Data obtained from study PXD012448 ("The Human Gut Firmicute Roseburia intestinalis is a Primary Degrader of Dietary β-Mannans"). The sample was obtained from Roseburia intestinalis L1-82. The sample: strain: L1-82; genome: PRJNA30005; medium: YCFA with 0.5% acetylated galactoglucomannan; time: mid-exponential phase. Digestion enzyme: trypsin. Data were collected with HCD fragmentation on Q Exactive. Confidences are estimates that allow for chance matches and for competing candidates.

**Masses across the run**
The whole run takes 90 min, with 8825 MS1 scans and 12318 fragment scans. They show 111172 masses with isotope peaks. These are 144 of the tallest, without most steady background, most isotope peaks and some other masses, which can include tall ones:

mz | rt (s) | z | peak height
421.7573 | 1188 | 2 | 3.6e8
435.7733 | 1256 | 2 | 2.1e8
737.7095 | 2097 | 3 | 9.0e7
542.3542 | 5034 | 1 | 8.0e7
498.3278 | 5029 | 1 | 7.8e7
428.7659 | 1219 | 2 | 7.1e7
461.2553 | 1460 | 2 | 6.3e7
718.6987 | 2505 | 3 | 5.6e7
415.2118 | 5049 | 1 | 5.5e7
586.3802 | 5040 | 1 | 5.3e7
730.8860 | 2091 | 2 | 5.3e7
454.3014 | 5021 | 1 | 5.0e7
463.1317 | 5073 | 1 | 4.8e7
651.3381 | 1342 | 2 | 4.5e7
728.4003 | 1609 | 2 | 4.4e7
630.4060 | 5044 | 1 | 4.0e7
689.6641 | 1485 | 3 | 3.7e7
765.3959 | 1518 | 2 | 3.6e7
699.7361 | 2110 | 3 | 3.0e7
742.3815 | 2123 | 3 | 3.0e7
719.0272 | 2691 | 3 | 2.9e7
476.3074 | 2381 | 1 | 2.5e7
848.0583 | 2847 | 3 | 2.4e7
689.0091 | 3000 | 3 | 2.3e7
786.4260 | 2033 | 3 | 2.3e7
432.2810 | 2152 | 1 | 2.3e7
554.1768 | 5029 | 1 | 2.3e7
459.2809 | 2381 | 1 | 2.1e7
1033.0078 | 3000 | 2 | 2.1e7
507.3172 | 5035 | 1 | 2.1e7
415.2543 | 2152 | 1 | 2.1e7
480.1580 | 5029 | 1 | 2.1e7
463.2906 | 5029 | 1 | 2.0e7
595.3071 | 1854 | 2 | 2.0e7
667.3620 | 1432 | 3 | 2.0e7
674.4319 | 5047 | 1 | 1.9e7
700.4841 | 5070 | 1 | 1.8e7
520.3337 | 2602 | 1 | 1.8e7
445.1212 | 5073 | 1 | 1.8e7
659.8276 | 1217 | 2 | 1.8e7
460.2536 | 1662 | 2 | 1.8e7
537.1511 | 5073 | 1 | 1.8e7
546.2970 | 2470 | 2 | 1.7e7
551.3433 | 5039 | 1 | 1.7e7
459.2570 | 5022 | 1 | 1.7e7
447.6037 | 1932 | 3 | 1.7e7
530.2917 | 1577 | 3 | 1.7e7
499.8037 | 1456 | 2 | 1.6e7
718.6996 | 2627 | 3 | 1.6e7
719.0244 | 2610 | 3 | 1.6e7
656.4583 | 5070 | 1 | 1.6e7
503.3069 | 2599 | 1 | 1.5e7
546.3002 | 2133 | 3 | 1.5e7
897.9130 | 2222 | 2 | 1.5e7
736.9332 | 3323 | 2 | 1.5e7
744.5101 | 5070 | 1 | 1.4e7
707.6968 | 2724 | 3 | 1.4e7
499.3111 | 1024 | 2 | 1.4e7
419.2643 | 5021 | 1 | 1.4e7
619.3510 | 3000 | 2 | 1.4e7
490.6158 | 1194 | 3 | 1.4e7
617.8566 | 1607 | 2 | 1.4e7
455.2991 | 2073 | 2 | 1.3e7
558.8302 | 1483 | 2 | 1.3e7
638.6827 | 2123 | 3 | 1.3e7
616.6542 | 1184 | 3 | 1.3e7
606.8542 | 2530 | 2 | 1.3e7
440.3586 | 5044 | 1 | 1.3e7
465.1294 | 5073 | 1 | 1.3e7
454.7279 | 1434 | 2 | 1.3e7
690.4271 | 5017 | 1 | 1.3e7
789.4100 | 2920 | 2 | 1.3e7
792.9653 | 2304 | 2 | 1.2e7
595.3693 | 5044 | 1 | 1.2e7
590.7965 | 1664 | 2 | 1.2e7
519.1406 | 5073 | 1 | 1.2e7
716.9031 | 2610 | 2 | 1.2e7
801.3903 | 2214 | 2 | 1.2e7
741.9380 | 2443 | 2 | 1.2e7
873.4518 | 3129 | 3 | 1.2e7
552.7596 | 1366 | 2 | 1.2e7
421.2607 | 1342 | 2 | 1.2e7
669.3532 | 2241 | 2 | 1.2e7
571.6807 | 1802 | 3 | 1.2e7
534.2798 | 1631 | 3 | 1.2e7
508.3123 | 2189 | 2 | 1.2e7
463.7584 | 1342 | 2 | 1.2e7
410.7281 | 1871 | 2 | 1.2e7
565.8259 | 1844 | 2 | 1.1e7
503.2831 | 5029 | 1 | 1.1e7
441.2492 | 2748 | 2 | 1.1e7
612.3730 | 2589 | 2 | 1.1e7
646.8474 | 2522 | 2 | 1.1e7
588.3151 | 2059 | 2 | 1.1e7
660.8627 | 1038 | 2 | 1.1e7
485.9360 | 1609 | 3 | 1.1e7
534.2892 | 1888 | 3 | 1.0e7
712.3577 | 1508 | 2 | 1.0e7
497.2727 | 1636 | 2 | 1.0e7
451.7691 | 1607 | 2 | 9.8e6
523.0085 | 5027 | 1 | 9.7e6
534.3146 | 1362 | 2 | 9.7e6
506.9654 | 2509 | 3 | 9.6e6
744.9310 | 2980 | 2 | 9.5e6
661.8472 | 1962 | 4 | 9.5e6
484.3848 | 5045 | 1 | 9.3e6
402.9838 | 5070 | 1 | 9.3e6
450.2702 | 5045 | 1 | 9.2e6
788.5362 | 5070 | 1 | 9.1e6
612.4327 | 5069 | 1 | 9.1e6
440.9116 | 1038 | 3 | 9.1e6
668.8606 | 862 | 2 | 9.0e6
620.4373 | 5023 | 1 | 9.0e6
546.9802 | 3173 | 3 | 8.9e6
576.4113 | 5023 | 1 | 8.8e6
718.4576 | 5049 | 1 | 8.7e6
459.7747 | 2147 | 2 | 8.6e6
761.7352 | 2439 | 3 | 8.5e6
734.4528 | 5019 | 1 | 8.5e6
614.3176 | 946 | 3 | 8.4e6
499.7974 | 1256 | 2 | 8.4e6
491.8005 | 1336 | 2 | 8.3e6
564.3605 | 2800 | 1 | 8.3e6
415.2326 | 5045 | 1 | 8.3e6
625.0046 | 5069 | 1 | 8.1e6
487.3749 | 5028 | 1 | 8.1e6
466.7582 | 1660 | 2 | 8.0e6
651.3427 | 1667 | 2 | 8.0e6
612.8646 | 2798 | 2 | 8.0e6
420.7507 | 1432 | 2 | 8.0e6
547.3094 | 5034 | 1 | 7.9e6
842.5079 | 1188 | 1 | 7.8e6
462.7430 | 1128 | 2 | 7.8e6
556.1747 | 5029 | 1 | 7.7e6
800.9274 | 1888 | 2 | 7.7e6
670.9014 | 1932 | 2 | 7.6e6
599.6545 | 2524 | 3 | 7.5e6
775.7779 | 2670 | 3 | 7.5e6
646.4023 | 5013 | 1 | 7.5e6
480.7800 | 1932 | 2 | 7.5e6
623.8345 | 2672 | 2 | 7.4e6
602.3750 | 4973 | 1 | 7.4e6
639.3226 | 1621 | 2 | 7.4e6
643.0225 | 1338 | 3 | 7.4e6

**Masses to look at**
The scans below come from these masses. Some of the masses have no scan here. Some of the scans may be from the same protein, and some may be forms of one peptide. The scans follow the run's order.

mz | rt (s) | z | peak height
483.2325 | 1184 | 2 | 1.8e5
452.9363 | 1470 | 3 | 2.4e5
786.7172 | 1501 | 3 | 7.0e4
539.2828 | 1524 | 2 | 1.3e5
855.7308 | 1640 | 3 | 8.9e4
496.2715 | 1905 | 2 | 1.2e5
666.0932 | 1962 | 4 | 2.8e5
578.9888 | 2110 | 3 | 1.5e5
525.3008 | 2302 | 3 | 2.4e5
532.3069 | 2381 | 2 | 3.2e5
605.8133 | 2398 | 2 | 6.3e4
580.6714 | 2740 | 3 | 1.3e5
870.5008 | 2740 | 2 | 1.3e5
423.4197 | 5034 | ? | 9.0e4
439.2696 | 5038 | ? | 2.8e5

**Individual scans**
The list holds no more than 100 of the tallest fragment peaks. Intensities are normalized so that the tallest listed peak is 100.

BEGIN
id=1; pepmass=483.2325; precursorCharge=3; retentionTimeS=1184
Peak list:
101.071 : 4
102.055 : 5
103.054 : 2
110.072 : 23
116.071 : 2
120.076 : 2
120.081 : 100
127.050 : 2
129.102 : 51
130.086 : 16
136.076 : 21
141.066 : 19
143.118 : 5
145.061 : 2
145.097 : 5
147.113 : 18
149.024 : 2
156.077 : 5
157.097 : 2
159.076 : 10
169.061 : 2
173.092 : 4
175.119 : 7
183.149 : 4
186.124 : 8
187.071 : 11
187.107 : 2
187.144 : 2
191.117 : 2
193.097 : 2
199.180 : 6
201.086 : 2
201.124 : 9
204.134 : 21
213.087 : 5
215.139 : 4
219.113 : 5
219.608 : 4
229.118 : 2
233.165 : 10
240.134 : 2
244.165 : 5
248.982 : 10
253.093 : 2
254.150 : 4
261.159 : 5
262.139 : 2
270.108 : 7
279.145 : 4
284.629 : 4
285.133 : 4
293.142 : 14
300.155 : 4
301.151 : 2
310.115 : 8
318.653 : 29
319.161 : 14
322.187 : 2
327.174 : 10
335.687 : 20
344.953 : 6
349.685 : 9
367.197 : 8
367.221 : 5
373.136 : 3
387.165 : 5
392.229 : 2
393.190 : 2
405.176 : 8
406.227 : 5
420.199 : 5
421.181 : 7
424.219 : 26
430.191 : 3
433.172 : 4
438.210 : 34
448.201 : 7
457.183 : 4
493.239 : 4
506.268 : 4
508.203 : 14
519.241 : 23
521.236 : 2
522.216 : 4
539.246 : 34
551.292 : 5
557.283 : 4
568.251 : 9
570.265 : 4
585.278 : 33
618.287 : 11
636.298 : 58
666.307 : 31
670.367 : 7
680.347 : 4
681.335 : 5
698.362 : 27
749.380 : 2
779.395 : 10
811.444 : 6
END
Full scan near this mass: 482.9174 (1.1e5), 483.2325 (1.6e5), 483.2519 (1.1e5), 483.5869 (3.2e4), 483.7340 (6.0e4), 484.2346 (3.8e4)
Leading candidate: QM[Oxidation]SRFIDFSDGK selected as M+1 (very strong)
Annotated peaks: 147.113 -> y1 +K; 204.134 -> y2 +G; 319.161 -> y3 +D; 519.241 -> b4; 666.307 -> b5 +F; 779.395 -> b6 +I; 521.236 -> b8++ +DF; 129.102 -> y1-H2O; 130.086 -> y1-NH3; 186.124 -> y2-H2O; 187.107 -> y2-NH3; 301.151 -> y3-H2O; 101.071 -> a1; 120.081 -> imm(F)

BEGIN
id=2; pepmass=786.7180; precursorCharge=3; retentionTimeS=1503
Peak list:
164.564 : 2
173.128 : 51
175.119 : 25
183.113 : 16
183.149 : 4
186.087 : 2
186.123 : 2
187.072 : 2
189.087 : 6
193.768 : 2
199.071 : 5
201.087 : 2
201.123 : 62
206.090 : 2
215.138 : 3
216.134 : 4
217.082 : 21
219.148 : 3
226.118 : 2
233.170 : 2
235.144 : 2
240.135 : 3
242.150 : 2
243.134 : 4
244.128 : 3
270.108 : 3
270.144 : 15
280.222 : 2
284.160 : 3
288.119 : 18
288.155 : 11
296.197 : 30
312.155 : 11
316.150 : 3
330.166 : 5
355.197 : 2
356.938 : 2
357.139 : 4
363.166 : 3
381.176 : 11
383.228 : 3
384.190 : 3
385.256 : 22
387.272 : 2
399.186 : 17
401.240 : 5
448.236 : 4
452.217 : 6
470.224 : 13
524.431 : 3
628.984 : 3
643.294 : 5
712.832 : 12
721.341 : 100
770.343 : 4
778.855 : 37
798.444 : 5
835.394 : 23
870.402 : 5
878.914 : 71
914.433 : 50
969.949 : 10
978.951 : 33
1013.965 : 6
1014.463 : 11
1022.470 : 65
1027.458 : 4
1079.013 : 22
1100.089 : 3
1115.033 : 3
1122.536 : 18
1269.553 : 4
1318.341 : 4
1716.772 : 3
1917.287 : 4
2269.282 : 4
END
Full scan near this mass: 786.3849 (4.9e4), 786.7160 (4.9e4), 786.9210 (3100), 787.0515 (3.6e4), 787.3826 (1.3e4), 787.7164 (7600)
Leading candidate: LSLSEASLDGVTC[Carbamidomethyl]EHC[Carbamidomethyl]GRPIR selected as M+1 (very strong)
Annotated peaks: 175.119 -> y1 +R; 385.256 -> y3 +PI; 448.236 -> y7++; 643.294 -> y10++ +TC[Carbamidomethyl]E; 721.341 -> y12++ +GV; 778.855 -> y13++ +D; 835.394 -> y14++ +L; 878.914 -> y15++ +S; 914.433 -> y16++ +A; 978.951 -> y17++ +E; 1022.470 -> y18++ +S; 1079.013 -> y19++ +L; 1122.536 -> y20++ +S; 201.123 -> b2 +LS; 401.240 -> b4 +LS; 712.832 -> y12-NH3++; 770.343 -> y13-NH3++; 870.402 -> y15-NH3++; 969.949 -> y17-H2O++; 1013.965 -> y18-NH3++; 183.113 -> b2-H2O; 296.197 -> b3-H2O; 383.228 -> b4-H2O; 173.128 -> a2; 189.087 -> internal-SE-CO; 199.071 -> internal-SE-H2O; 201.087 -> internal-EA; 217.082 -> internal-SE; 270.108 -> internal-SEA-H2O; 270.144 -> internal-SLS-H2O; 288.119 -> internal-SEA; 288.155 -> internal-SLS; 312.155 -> internal-LSE-H2O; 316.150 -> internal-SLD; 330.166 -> internal-LSE; 1014.463 -> y18-NH3++ M+1

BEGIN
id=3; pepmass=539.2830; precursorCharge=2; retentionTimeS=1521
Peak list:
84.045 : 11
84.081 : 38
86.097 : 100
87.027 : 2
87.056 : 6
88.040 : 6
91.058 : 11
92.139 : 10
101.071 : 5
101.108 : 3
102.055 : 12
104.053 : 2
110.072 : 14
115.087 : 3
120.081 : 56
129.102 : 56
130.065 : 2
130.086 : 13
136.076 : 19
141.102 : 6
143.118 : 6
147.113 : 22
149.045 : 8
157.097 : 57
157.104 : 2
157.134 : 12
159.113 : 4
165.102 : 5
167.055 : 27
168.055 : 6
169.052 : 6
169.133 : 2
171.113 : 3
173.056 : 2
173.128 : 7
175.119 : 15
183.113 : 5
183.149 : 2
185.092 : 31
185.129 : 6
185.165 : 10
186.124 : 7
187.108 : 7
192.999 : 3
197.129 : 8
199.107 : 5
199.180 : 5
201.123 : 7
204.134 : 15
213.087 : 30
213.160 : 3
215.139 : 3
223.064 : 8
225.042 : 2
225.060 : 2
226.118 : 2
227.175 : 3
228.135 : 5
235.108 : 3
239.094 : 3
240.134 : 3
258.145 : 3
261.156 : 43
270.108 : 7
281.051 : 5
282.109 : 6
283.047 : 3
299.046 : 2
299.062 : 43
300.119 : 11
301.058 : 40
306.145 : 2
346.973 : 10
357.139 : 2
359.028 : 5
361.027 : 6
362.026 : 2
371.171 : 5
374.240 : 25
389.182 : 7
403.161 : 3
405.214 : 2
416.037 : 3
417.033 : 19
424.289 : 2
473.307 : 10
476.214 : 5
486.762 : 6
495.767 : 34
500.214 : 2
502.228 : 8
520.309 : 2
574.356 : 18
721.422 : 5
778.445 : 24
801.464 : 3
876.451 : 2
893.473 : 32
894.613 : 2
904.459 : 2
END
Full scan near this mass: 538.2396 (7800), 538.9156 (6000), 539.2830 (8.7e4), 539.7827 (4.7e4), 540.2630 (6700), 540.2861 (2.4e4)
Leading candidate: SPDGFTVIGGK (very strong)
Annotated peaks: 147.113 -> y1 +K; 204.134 -> y2 +G; 261.156 -> y3 +G; 374.240 -> y4 +I; 473.307 -> y5 +V; 574.356 -> y6 +T; 721.422 -> y7 +F; 778.445 -> y8 +G; 893.473 -> y9 +D; 495.767 -> y10++ +P; 185.092 -> b2 +SP; 300.119 -> b3 +D; 357.139 -> b4 +G; 129.102 -> y1-H2O; 130.086 -> y1-NH3; 186.124 -> y2-H2O; 187.108 -> y2-NH3; 876.451 -> y9-NH3; 486.762 -> y10-H2O++; 282.109 -> b3-H2O; 157.097 -> a2; 143.118 -> internal-IG-CO; 171.113 -> internal-IG; 173.056 -> internal-DG; 173.128 -> internal-TV-CO; 183.113 -> internal-TV-H2O; 185.165 -> internal-VI-CO; 201.123 -> internal-TV; 213.087 -> internal-PD; 213.160 -> internal-VI; 228.135 -> internal-IGG; 270.108 -> internal-PDG; 306.145 -> internal-GFT; 405.214 -> internal-GFTV; 84.081 -> imm(K-NH3); 86.097 -> imm(L/I); 88.040 -> imm(D); 101.108 -> imm(K); 120.081 -> imm(F)

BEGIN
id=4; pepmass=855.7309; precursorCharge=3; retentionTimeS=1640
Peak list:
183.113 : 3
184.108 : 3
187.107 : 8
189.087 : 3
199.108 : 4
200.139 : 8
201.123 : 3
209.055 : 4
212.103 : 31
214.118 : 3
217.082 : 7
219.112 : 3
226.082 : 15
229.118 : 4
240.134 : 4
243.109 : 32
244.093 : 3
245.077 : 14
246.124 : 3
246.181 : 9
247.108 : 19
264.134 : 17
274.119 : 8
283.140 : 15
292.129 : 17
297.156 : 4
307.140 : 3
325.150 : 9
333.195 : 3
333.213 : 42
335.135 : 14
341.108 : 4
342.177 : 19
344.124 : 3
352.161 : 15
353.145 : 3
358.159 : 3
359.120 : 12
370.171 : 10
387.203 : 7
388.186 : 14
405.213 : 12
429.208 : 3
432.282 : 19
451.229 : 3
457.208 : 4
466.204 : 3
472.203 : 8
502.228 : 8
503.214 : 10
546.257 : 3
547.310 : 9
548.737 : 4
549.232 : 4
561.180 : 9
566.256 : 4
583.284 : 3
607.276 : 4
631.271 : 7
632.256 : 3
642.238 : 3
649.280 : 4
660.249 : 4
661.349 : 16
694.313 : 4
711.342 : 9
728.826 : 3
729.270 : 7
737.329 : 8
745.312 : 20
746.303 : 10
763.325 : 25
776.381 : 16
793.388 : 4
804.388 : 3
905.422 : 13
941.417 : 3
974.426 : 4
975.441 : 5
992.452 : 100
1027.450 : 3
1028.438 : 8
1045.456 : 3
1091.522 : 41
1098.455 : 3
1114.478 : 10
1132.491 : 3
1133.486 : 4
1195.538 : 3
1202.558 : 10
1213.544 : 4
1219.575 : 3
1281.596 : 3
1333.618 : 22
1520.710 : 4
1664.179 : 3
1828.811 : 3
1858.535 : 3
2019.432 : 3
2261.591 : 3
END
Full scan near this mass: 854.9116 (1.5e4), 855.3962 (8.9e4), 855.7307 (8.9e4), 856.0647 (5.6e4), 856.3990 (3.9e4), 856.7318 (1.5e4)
Leading candidate: QYLDENPNASVNQVSEDNDVSVK selected as M+1 (very strong)
Annotated peaks: 246.181 -> y2 +VK; 333.213 -> y3 +S; 432.282 -> y4 +V; 547.310 -> y5 +D; 661.349 -> y6 +N; 776.381 -> y7 +D; 905.422 -> y8 +E; 992.452 -> y9 +S; 1091.522 -> y10 +V; 546.257 -> y10++; 1219.575 -> y11 +Q; 1333.618 -> y12 +N; 292.129 -> b2 +QY; 405.213 -> b3 +L; 649.280 -> b5 +DE; 763.325 -> b6 +N; 974.426 -> b8 +PN; 1045.456 -> b9 +A; 1132.491 -> b10 +S; 1202.558 -> y11-NH3; 274.119 -> b2-H2O; 387.203 -> b3-H2O; 388.186 -> b3-NH3; 502.228 -> b4-H2O; 503.214 -> b4-NH3; 631.271 -> b5-H2O; 632.256 -> b5-NH3; 745.312 -> b6-H2O; 746.303 -> b6-NH3; 1027.450 -> b9-H2O; 1028.438 -> b9-NH3; 1114.478 -> b10-H2O; 1213.544 -> b11-H2O; 264.134 -> a2; 184.108 -> internal-NP-CO; 187.107 -> internal-SV; 189.087 -> internal-SE-CO; 201.123 -> internal-LD-CO; 212.103 -> internal-NP; 214.118 -> internal-VN; 217.082 -> internal-SE; 226.082 -> internal-EN-H2O; 229.118 -> internal-LD; 243.109 -> internal-NQ; 244.093 -> internal-EN; 245.077 -> internal-DE; 283.140 -> internal-PNA; 341.108 -> internal-DEN-H2O; 342.177 -> internal-VNQ; 358.159 -> internal-LDE; 359.120 -> internal-DEN; 370.171 -> internal-PNAS; 429.208 -> internal-SVNQ; 472.203 -> internal-LDEN; 583.284 -> internal-PNASVN; 1133.486 -> b10 M+1

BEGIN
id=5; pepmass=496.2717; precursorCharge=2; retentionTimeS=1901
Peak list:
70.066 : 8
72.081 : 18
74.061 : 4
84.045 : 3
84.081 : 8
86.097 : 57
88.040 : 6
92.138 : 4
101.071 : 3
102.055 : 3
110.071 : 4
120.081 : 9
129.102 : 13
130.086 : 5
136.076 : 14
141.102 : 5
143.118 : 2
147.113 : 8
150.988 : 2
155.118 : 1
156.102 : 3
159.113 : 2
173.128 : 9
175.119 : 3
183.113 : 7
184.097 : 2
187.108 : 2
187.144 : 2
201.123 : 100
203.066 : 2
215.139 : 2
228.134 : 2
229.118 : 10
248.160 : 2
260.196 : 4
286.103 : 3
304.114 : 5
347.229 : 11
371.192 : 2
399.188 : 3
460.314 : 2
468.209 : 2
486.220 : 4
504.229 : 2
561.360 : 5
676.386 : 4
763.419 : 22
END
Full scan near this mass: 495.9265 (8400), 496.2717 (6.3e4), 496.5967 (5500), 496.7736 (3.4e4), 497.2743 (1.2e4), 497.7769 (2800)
Leading candidate: DLSDTISLK (very strong)
Annotated peaks: 147.113 -> y1 +K; 260.196 -> y2 +L; 347.229 -> y3 +S; 460.314 -> y4 +I; 561.360 -> y5 +T; 676.386 -> y6 +D; 763.419 -> y7 +S; 229.118 -> b2 +DL; 129.102 -> y1-H2O; 130.086 -> y1-NH3; 88.040 -> a1; 201.123 -> a2; 187.144 -> internal-TI-CO; 203.066 -> internal-SD; 215.139 -> internal-TI; 286.103 -> internal-SDT-H2O; 304.114 -> internal-SDT; 74.061 -> imm(T); 84.081 -> imm(K-NH3); 86.097 -> imm(L/I)

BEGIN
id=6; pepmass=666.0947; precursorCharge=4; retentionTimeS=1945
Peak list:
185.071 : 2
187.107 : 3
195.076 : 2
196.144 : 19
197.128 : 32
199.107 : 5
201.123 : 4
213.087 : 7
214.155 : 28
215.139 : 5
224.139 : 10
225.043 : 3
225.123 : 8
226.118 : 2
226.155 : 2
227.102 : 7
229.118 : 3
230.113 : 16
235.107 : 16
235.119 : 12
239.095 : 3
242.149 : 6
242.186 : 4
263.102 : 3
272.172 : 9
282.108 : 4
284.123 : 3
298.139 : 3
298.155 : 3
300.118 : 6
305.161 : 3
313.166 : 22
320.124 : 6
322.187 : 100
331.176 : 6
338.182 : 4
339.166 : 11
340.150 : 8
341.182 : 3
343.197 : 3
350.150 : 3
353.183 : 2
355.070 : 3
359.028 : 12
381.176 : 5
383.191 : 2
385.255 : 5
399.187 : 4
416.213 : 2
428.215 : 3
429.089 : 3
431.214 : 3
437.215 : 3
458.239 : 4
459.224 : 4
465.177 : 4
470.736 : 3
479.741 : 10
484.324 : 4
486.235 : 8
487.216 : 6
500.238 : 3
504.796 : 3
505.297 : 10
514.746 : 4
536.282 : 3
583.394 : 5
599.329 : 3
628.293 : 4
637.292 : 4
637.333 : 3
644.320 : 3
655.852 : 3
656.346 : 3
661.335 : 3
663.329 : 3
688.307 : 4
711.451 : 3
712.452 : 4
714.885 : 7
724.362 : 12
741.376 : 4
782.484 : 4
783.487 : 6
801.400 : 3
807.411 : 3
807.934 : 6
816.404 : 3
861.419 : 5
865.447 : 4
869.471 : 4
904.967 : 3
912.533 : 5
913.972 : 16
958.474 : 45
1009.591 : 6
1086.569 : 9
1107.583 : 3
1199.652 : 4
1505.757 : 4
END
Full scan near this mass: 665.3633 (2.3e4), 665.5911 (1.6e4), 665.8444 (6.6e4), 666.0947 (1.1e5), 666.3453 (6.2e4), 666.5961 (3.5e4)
Leading candidate: none found

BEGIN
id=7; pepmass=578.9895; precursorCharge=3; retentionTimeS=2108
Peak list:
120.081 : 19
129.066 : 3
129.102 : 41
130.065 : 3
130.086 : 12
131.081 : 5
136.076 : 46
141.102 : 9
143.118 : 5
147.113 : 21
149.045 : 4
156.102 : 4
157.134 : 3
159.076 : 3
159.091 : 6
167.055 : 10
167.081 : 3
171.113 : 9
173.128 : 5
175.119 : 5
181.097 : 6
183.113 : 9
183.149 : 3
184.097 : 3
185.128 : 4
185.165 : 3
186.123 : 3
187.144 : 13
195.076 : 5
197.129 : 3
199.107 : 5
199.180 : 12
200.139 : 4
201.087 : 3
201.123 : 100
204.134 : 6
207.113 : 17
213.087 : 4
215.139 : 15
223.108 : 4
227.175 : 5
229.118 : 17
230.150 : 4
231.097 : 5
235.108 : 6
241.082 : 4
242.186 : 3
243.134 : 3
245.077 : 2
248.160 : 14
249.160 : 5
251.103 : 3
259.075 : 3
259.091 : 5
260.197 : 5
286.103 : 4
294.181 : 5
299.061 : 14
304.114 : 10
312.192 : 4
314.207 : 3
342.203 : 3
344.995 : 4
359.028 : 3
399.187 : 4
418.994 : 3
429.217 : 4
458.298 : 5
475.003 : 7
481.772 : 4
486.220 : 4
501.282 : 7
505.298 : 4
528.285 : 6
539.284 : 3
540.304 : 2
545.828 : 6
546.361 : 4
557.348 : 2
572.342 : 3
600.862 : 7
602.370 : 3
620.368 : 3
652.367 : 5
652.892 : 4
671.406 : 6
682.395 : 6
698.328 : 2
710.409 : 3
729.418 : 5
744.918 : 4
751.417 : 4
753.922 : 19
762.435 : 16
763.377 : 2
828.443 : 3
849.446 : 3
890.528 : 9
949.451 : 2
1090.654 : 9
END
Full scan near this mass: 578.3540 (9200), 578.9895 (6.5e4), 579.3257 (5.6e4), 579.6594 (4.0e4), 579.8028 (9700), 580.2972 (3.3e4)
Relative to scan 5, the neutral mass is about 743.42 Da heavier. Shared peaks include scan 5's b2 and y1. Moved by the same mass: that scan's y3 to 1090.654 (y11 here).
Leading candidate: DLSDTISLKGTVSGITK (very strong)
Annotated peaks: 147.113 -> y1 +K; 248.160 -> y2 +T; 505.298 -> y5 +SGI; 762.435 -> y8 +GTV; 890.528 -> y9 +K; 1090.654 -> y11 +SL; 545.828 -> y11++; 602.370 -> y12++ +I; 652.892 -> y13++ +T; 710.409 -> y14++ +D; 753.922 -> y15++ +S; 229.118 -> b2 +DL; 129.102 -> y1-H2O; 130.086 -> y1-NH3; 230.150 -> y2-H2O; 744.918 -> y15-H2O++; 201.123 -> a2; 286.103 -> internal-SDT-H2O; 304.114 -> internal-SDT; 314.207 -> internal-ISL

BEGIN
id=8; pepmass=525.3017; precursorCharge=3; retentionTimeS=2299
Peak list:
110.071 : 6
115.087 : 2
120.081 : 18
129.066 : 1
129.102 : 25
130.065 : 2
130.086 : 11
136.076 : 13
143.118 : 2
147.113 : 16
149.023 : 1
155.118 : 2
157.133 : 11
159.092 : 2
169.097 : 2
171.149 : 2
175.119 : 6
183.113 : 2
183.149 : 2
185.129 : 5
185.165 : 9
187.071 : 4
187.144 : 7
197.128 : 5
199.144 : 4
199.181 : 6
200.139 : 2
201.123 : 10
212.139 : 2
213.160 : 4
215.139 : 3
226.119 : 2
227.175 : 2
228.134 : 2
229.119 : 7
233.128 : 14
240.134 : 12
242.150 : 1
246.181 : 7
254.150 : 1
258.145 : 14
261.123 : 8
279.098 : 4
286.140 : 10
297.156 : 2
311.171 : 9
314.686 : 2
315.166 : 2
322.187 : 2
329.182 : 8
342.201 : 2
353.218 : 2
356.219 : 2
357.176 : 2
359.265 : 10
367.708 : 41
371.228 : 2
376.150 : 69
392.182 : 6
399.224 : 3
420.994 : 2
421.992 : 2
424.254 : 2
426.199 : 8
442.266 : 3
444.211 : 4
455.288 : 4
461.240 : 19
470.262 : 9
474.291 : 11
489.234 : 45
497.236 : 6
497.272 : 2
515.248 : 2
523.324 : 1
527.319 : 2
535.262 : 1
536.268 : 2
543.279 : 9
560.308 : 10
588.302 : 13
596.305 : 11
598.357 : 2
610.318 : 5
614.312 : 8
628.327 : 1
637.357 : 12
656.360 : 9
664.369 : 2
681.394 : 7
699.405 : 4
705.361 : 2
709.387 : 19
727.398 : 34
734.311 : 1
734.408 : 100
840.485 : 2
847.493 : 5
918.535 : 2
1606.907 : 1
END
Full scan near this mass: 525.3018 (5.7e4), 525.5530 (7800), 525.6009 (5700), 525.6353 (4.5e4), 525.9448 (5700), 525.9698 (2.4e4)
Leading candidate: EKGEVLAIPYDLVK (very strong)
Annotated peaks: 147.113 -> y1 +K; 246.181 -> y2 +V; 359.265 -> y3 +L; 474.291 -> y4 +D; 637.357 -> y5 +Y; 734.408 -> y6 +P; 367.708 -> y6++; 847.493 -> y7 +I; 424.254 -> y7++; 918.535 -> y8 +A; 258.145 -> b2 +EK; 315.166 -> b3 +G; 444.211 -> b4 +E; 543.279 -> b5 +V; 656.360 -> b6 +L; 727.398 -> b7 +A; 840.485 -> b8 +I; 129.102 -> y1-H2O; 130.086 -> y1-NH3; 240.134 -> b2-H2O; 297.156 -> b3-H2O; 426.199 -> b4-H2O; 709.387 -> b7-H2O; 699.405 -> a7; 157.133 -> internal-LA-CO; 185.129 -> internal-LA; 185.165 -> internal-VL-CO; 187.071 -> internal-GE; 201.123 -> internal-EV-CO; 213.160 -> internal-VL; 229.119 -> internal-EV; 233.128 -> internal-PY-CO; 261.123 -> internal-PY; 279.098 -> internal-YD; 286.140 -> internal-GEV; 342.201 -> internal-EVL; 376.150 -> internal-PYD; 392.182 -> internal-YDL; 399.224 -> internal-GEVL; 489.234 -> internal-IPYD; 588.302 -> internal-PYDLV; 136.076 -> imm(Y)

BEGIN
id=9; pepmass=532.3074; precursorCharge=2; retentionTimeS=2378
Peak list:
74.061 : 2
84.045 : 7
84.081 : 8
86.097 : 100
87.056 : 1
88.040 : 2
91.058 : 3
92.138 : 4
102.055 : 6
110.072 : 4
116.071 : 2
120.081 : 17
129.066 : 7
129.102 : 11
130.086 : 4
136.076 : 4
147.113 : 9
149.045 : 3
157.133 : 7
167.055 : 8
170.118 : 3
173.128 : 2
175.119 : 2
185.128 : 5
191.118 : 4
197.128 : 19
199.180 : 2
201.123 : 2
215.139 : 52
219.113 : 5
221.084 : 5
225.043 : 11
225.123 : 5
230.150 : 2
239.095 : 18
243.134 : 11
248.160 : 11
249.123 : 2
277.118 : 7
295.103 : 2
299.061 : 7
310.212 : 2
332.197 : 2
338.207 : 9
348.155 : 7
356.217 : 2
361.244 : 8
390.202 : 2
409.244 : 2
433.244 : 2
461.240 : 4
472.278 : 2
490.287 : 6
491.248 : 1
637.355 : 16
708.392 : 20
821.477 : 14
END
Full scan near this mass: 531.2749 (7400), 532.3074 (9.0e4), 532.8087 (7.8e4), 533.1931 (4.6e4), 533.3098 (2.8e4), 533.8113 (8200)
Leading candidate: EILAFELTK (very strong)
Annotated peaks: 147.113 -> y1 +K; 248.160 -> y2 +T; 361.244 -> y3 +L; 490.287 -> y4 +E; 637.355 -> y5 +F; 708.392 -> y6 +A; 821.477 -> y7 +L; 243.134 -> b2 +EI; 356.217 -> b3 +L; 129.102 -> y1-H2O; 130.086 -> y1-NH3; 230.150 -> y2-H2O; 472.278 -> y4-H2O; 225.123 -> b2-H2O; 338.207 -> b3-H2O; 409.244 -> b4-H2O; 102.055 -> a1; 215.139 -> a2; 157.133 -> internal-LA-CO; 185.128 -> internal-LA; 191.118 -> internal-AF-CO; 219.113 -> internal-AF; 249.123 -> internal-FE-CO; 277.118 -> internal-FE; 332.197 -> internal-LAF; 348.155 -> internal-AFE; 390.202 -> internal-FEL; 461.240 -> internal-LAFE; 491.248 -> internal-FELT; 74.061 -> imm(T); 84.045 -> imm(E-H2O); 84.081 -> imm(K-NH3); 86.097 -> imm(L/I); 120.081 -> imm(F)

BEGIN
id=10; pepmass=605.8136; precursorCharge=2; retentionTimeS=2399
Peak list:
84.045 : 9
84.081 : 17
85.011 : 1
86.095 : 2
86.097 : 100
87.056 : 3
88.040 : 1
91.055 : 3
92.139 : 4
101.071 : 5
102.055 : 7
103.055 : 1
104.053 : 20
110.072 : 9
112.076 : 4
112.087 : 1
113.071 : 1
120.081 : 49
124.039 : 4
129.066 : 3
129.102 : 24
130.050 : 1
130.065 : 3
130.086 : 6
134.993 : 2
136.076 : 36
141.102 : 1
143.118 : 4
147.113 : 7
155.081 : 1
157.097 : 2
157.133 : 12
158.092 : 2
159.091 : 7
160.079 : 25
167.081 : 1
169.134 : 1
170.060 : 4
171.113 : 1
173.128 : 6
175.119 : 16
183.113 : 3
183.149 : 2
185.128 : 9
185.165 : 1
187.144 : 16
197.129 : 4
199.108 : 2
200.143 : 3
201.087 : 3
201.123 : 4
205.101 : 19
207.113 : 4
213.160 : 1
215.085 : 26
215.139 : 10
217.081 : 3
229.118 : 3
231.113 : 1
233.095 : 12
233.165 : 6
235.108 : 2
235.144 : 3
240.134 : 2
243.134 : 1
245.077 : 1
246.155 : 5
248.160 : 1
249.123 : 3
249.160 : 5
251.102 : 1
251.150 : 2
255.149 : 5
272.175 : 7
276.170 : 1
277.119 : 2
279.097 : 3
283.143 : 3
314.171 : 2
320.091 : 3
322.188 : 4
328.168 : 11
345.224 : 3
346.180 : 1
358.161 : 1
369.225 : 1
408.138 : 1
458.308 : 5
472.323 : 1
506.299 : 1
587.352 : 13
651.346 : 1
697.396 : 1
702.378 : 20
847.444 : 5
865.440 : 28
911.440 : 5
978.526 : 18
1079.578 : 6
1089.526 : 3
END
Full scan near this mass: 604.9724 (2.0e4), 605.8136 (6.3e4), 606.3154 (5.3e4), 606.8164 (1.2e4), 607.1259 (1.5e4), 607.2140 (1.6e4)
Leading candidate: MTLYDELVAR (very strong)
Annotated peaks: 175.119 -> y1 +R; 246.155 -> y2 +A; 345.224 -> y3 +V; 458.308 -> y4 +L; 587.352 -> y5 +E; 702.378 -> y6 +D; 865.440 -> y7 +Y; 978.526 -> y8 +L; 1079.578 -> y9 +T; 233.095 -> b2 +MT; 346.180 -> b3 +L; 158.092 -> y1-NH3; 215.085 -> b2-H2O; 328.168 -> b3-H2O; 205.101 -> a2; 143.118 -> internal-VA-CO; 171.113 -> internal-VA; 185.165 -> internal-LV-CO; 187.144 -> internal-TL-CO; 197.129 -> internal-TL-H2O; 213.160 -> internal-LV; 215.139 -> internal-TL; 217.081 -> internal-DE-CO; 243.134 -> internal-EL; 245.077 -> internal-DE; 251.102 -> internal-YD-CO; 279.097 -> internal-YD; 358.161 -> internal-DEL; 408.138 -> internal-YDE; 84.045 -> imm(E-H2O); 86.097 -> imm(L/I); 88.040 -> imm(D); 102.055 -> imm(E); 104.053 -> imm(M); 112.087 -> imm(R-NH3); 136.076 -> imm(Y)

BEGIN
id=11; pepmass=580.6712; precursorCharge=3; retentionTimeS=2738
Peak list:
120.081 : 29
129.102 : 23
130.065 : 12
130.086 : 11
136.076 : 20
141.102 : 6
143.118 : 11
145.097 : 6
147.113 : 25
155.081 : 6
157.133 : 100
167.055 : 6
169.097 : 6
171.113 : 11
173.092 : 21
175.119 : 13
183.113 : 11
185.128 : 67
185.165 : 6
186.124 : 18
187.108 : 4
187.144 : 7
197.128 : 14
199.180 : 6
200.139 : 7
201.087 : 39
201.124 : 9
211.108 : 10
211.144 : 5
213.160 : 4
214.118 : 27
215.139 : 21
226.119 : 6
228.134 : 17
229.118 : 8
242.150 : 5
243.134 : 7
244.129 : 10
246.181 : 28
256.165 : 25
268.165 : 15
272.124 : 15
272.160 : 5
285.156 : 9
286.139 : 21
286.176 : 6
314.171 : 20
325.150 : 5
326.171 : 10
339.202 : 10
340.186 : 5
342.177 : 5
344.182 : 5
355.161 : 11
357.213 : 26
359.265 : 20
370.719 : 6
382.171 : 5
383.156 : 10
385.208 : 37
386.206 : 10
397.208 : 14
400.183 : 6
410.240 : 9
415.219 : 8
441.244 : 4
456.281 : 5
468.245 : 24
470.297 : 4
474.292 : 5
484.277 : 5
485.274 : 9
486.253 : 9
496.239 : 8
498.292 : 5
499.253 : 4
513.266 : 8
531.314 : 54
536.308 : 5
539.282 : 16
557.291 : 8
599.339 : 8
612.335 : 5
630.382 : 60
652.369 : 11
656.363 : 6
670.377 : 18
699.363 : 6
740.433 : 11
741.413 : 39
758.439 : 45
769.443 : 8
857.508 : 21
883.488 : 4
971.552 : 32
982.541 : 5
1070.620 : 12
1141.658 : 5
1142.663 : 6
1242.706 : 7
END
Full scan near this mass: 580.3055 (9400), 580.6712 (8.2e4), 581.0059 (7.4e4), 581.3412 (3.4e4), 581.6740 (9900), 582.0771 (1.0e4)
Leading candidate: ALAEITAVNVQVGDIVK (very strong)
Annotated peaks: 147.113 -> y1 +K; 246.181 -> y2 +V; 359.265 -> y3 +I; 474.292 -> y4 +D; 531.314 -> y5 +G; 630.382 -> y6 +V; 758.439 -> y7 +Q; 857.508 -> y8 +V; 971.552 -> y9 +N; 1070.620 -> y10 +V; 1141.658 -> y11 +A; 1242.706 -> y12 +T; 185.128 -> b2 +AL; 256.165 -> b3 +A; 385.208 -> b4 +E; 498.292 -> b5 +I; 599.339 -> b6 +T; 670.377 -> b7 +A; 769.443 -> b8 +V; 883.488 -> b9 +N; 129.102 -> y1-H2O; 130.086 -> y1-NH3; 456.281 -> y4-H2O; 740.433 -> y7-H2O; 741.413 -> y7-NH3; 370.719 -> y7-H2O++; 652.369 -> b7-H2O; 157.133 -> a2; 357.213 -> a4; 470.297 -> a5; 143.118 -> internal-AV-CO; 145.097 -> internal-TA-CO; 155.081 -> internal-TA-H2O; 171.113 -> internal-AV; 173.092 -> internal-TA; 185.165 -> internal-IV-CO; 186.124 -> internal-VN-CO; 187.144 -> internal-IT-CO; 197.128 -> internal-IT-H2O; 200.139 -> internal-VQ-CO; 201.087 -> internal-AE; 201.124 -> internal-DI-CO; 213.160 -> internal-IV; 214.118 -> internal-VN; 215.139 -> internal-IT; 228.134 -> internal-VQ; 229.118 -> internal-DI; 243.134 -> internal-EI; 268.165 -> internal-ITA-H2O; 272.124 -> internal-VGD; 272.160 -> internal-TAV; 285.156 -> internal-AVN; 286.139 -> internal-GDI; 286.176 -> internal-ITA; 314.171 -> internal-LAE; 326.171 -> internal-EIT-H2O; 342.177 -> internal-NVQ; 344.182 -> internal-EIT; 386.206 -> internal-TAVN; 400.183 -> internal-QVGD; 415.219 -> internal-AEIT; 441.244 -> internal-VNVQ; 1142.663 -> y11 M+1

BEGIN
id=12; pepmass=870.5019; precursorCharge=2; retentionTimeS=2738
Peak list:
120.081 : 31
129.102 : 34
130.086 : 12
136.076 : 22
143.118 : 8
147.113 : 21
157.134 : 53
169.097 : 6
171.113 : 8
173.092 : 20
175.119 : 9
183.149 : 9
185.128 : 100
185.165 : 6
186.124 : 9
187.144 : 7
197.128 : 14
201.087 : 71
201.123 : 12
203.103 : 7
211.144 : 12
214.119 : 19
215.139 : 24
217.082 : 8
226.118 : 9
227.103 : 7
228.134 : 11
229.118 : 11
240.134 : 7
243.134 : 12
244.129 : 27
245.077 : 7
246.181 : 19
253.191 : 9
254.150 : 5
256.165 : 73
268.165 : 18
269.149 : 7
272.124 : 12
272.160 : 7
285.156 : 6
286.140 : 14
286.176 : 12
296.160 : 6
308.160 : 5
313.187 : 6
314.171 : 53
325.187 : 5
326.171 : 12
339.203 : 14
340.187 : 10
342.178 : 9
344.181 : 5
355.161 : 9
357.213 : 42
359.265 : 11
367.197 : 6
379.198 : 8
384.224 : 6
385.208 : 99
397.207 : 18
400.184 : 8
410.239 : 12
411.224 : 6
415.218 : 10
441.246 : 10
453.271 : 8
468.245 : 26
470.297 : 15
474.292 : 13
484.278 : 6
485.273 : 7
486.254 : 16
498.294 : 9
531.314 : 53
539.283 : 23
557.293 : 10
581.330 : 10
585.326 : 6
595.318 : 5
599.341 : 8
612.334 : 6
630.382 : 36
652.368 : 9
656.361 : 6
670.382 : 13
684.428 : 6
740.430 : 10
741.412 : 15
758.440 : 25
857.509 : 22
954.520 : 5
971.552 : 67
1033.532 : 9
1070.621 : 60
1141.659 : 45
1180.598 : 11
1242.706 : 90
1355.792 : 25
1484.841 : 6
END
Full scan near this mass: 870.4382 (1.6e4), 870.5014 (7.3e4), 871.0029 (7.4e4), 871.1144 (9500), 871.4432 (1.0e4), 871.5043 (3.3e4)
The same neutral mass as scan 11, in a different charge state and at about the same time. Shared peaks include that scan's y5, y6, y7, y8, y9, y10, y11 and y12.
Leading candidate: ALAEITAVNVQVGDIVK (very strong)
Annotated peaks: 147.113 -> y1 +K; 246.181 -> y2 +V; 359.265 -> y3 +I; 474.292 -> y4 +D; 531.314 -> y5 +G; 630.382 -> y6 +V; 758.440 -> y7 +Q; 857.509 -> y8 +V; 971.552 -> y9 +N; 1070.621 -> y10 +V; 1141.659 -> y11 +A; 1242.706 -> y12 +T; 1355.792 -> y13 +I; 1484.841 -> y14 +E; 185.128 -> b2 +AL; 256.165 -> b3 +A; 385.208 -> b4 +E; 498.294 -> b5 +I; 599.341 -> b6 +T; 670.382 -> b7 +A; 129.102 -> y1-H2O; 130.086 -> y1-NH3; 740.430 -> y7-H2O; 741.412 -> y7-NH3; 954.520 -> y9-NH3; 367.197 -> b4-H2O; 581.330 -> b6-H2O; 652.368 -> b7-H2O; 157.134 -> a2; 357.213 -> a4; 470.297 -> a5; 143.118 -> internal-AV-CO; 171.113 -> internal-AV; 173.092 -> internal-TA; 186.124 -> internal-VN-CO; 187.144 -> internal-IT-CO; 197.128 -> internal-IT-H2O; 201.087 -> internal-AE; 201.123 -> internal-DI-CO; 214.119 -> internal-VN; 215.139 -> internal-IT; 228.134 -> internal-VQ; 229.118 -> internal-DI; 243.134 -> internal-EI; 254.150 -> internal-TAV-H2O; 268.165 -> internal-ITA-H2O; 272.124 -> internal-VGD; 272.160 -> internal-TAV; 285.156 -> internal-AVN; 286.140 -> internal-GDI; 286.176 -> internal-ITA; 296.160 -> internal-LAE-H2O; 313.187 -> internal-VNV; 314.171 -> internal-LAE; 326.171 -> internal-EIT-H2O; 342.178 -> internal-NVQ; 344.181 -> internal-EIT; 384.224 -> internal-AVNV; 400.184 -> internal-QVGD; 415.218 -> internal-AEIT; 441.246 -> internal-VNVQ

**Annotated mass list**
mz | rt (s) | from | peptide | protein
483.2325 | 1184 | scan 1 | QM[Oxidation]SRFIDFSDGK selected as M+1 | tyrS
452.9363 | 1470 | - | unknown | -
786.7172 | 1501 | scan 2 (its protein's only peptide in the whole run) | LSLSEASLDGVTC[Carbamidomethyl]EHC[Carbamidomethyl]GRPIR selected as M+1 | Putative flagellar operon protein TIGR03826 (C7G9K9) (rests on one peptide)
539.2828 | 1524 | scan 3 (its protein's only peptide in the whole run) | SPDGFTVIGGK | D-alanyl-D-alanine carboxypeptidase DacB (C7GEA5) (rests on one peptide)
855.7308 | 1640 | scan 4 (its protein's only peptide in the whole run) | QYLDENPNASVNQVSEDNDVSVK selected as M+1 | Putative flagellar operon protein TIGR03826 (C7G9K9) (rests on one peptide)
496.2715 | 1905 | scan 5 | DLSDTISLK | Efflux system component YknX (C7GAC9)
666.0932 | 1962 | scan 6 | unknown | -
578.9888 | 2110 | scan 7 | DLSDTISLKGTVSGITK | Efflux system component YknX (C7GAC9)
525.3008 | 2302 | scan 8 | EKGEVLAIPYDLVK | Efflux system component YknX (C7GAC9)
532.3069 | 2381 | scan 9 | EILAFELTK | tyrS
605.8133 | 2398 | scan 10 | MTLYDELVAR | tyrS
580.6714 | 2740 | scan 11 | ALAEITAVNVQVGDIVK | Efflux system component YknX (C7GAC9)
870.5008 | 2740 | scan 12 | ALAEITAVNVQVGDIVK | Efflux system component YknX (C7GAC9)
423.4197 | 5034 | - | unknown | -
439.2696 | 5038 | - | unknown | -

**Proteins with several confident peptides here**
- Scans 1, 9 and 10: 3 peptides of Tyrosine--tRNA ligase (tyrS, C7GAW9). These scans cover residues 1-10, 104-115 and 291-299 of its 408 residues.
- Scans 2 and 4: 2 peptides of Putative flagellar operon protein TIGR03826 (ROSINTL182_06588, C7G9K9). These scans cover residues 45-67 and 78-98 of its 139 residues.
- Scans 5, 7, 8, 11 and 12: 4 peptides of Efflux system component YknX (yknX_2, C7GAC9). These scans cover residues 56-72, 79-95 and 361-374 of its 472 residues.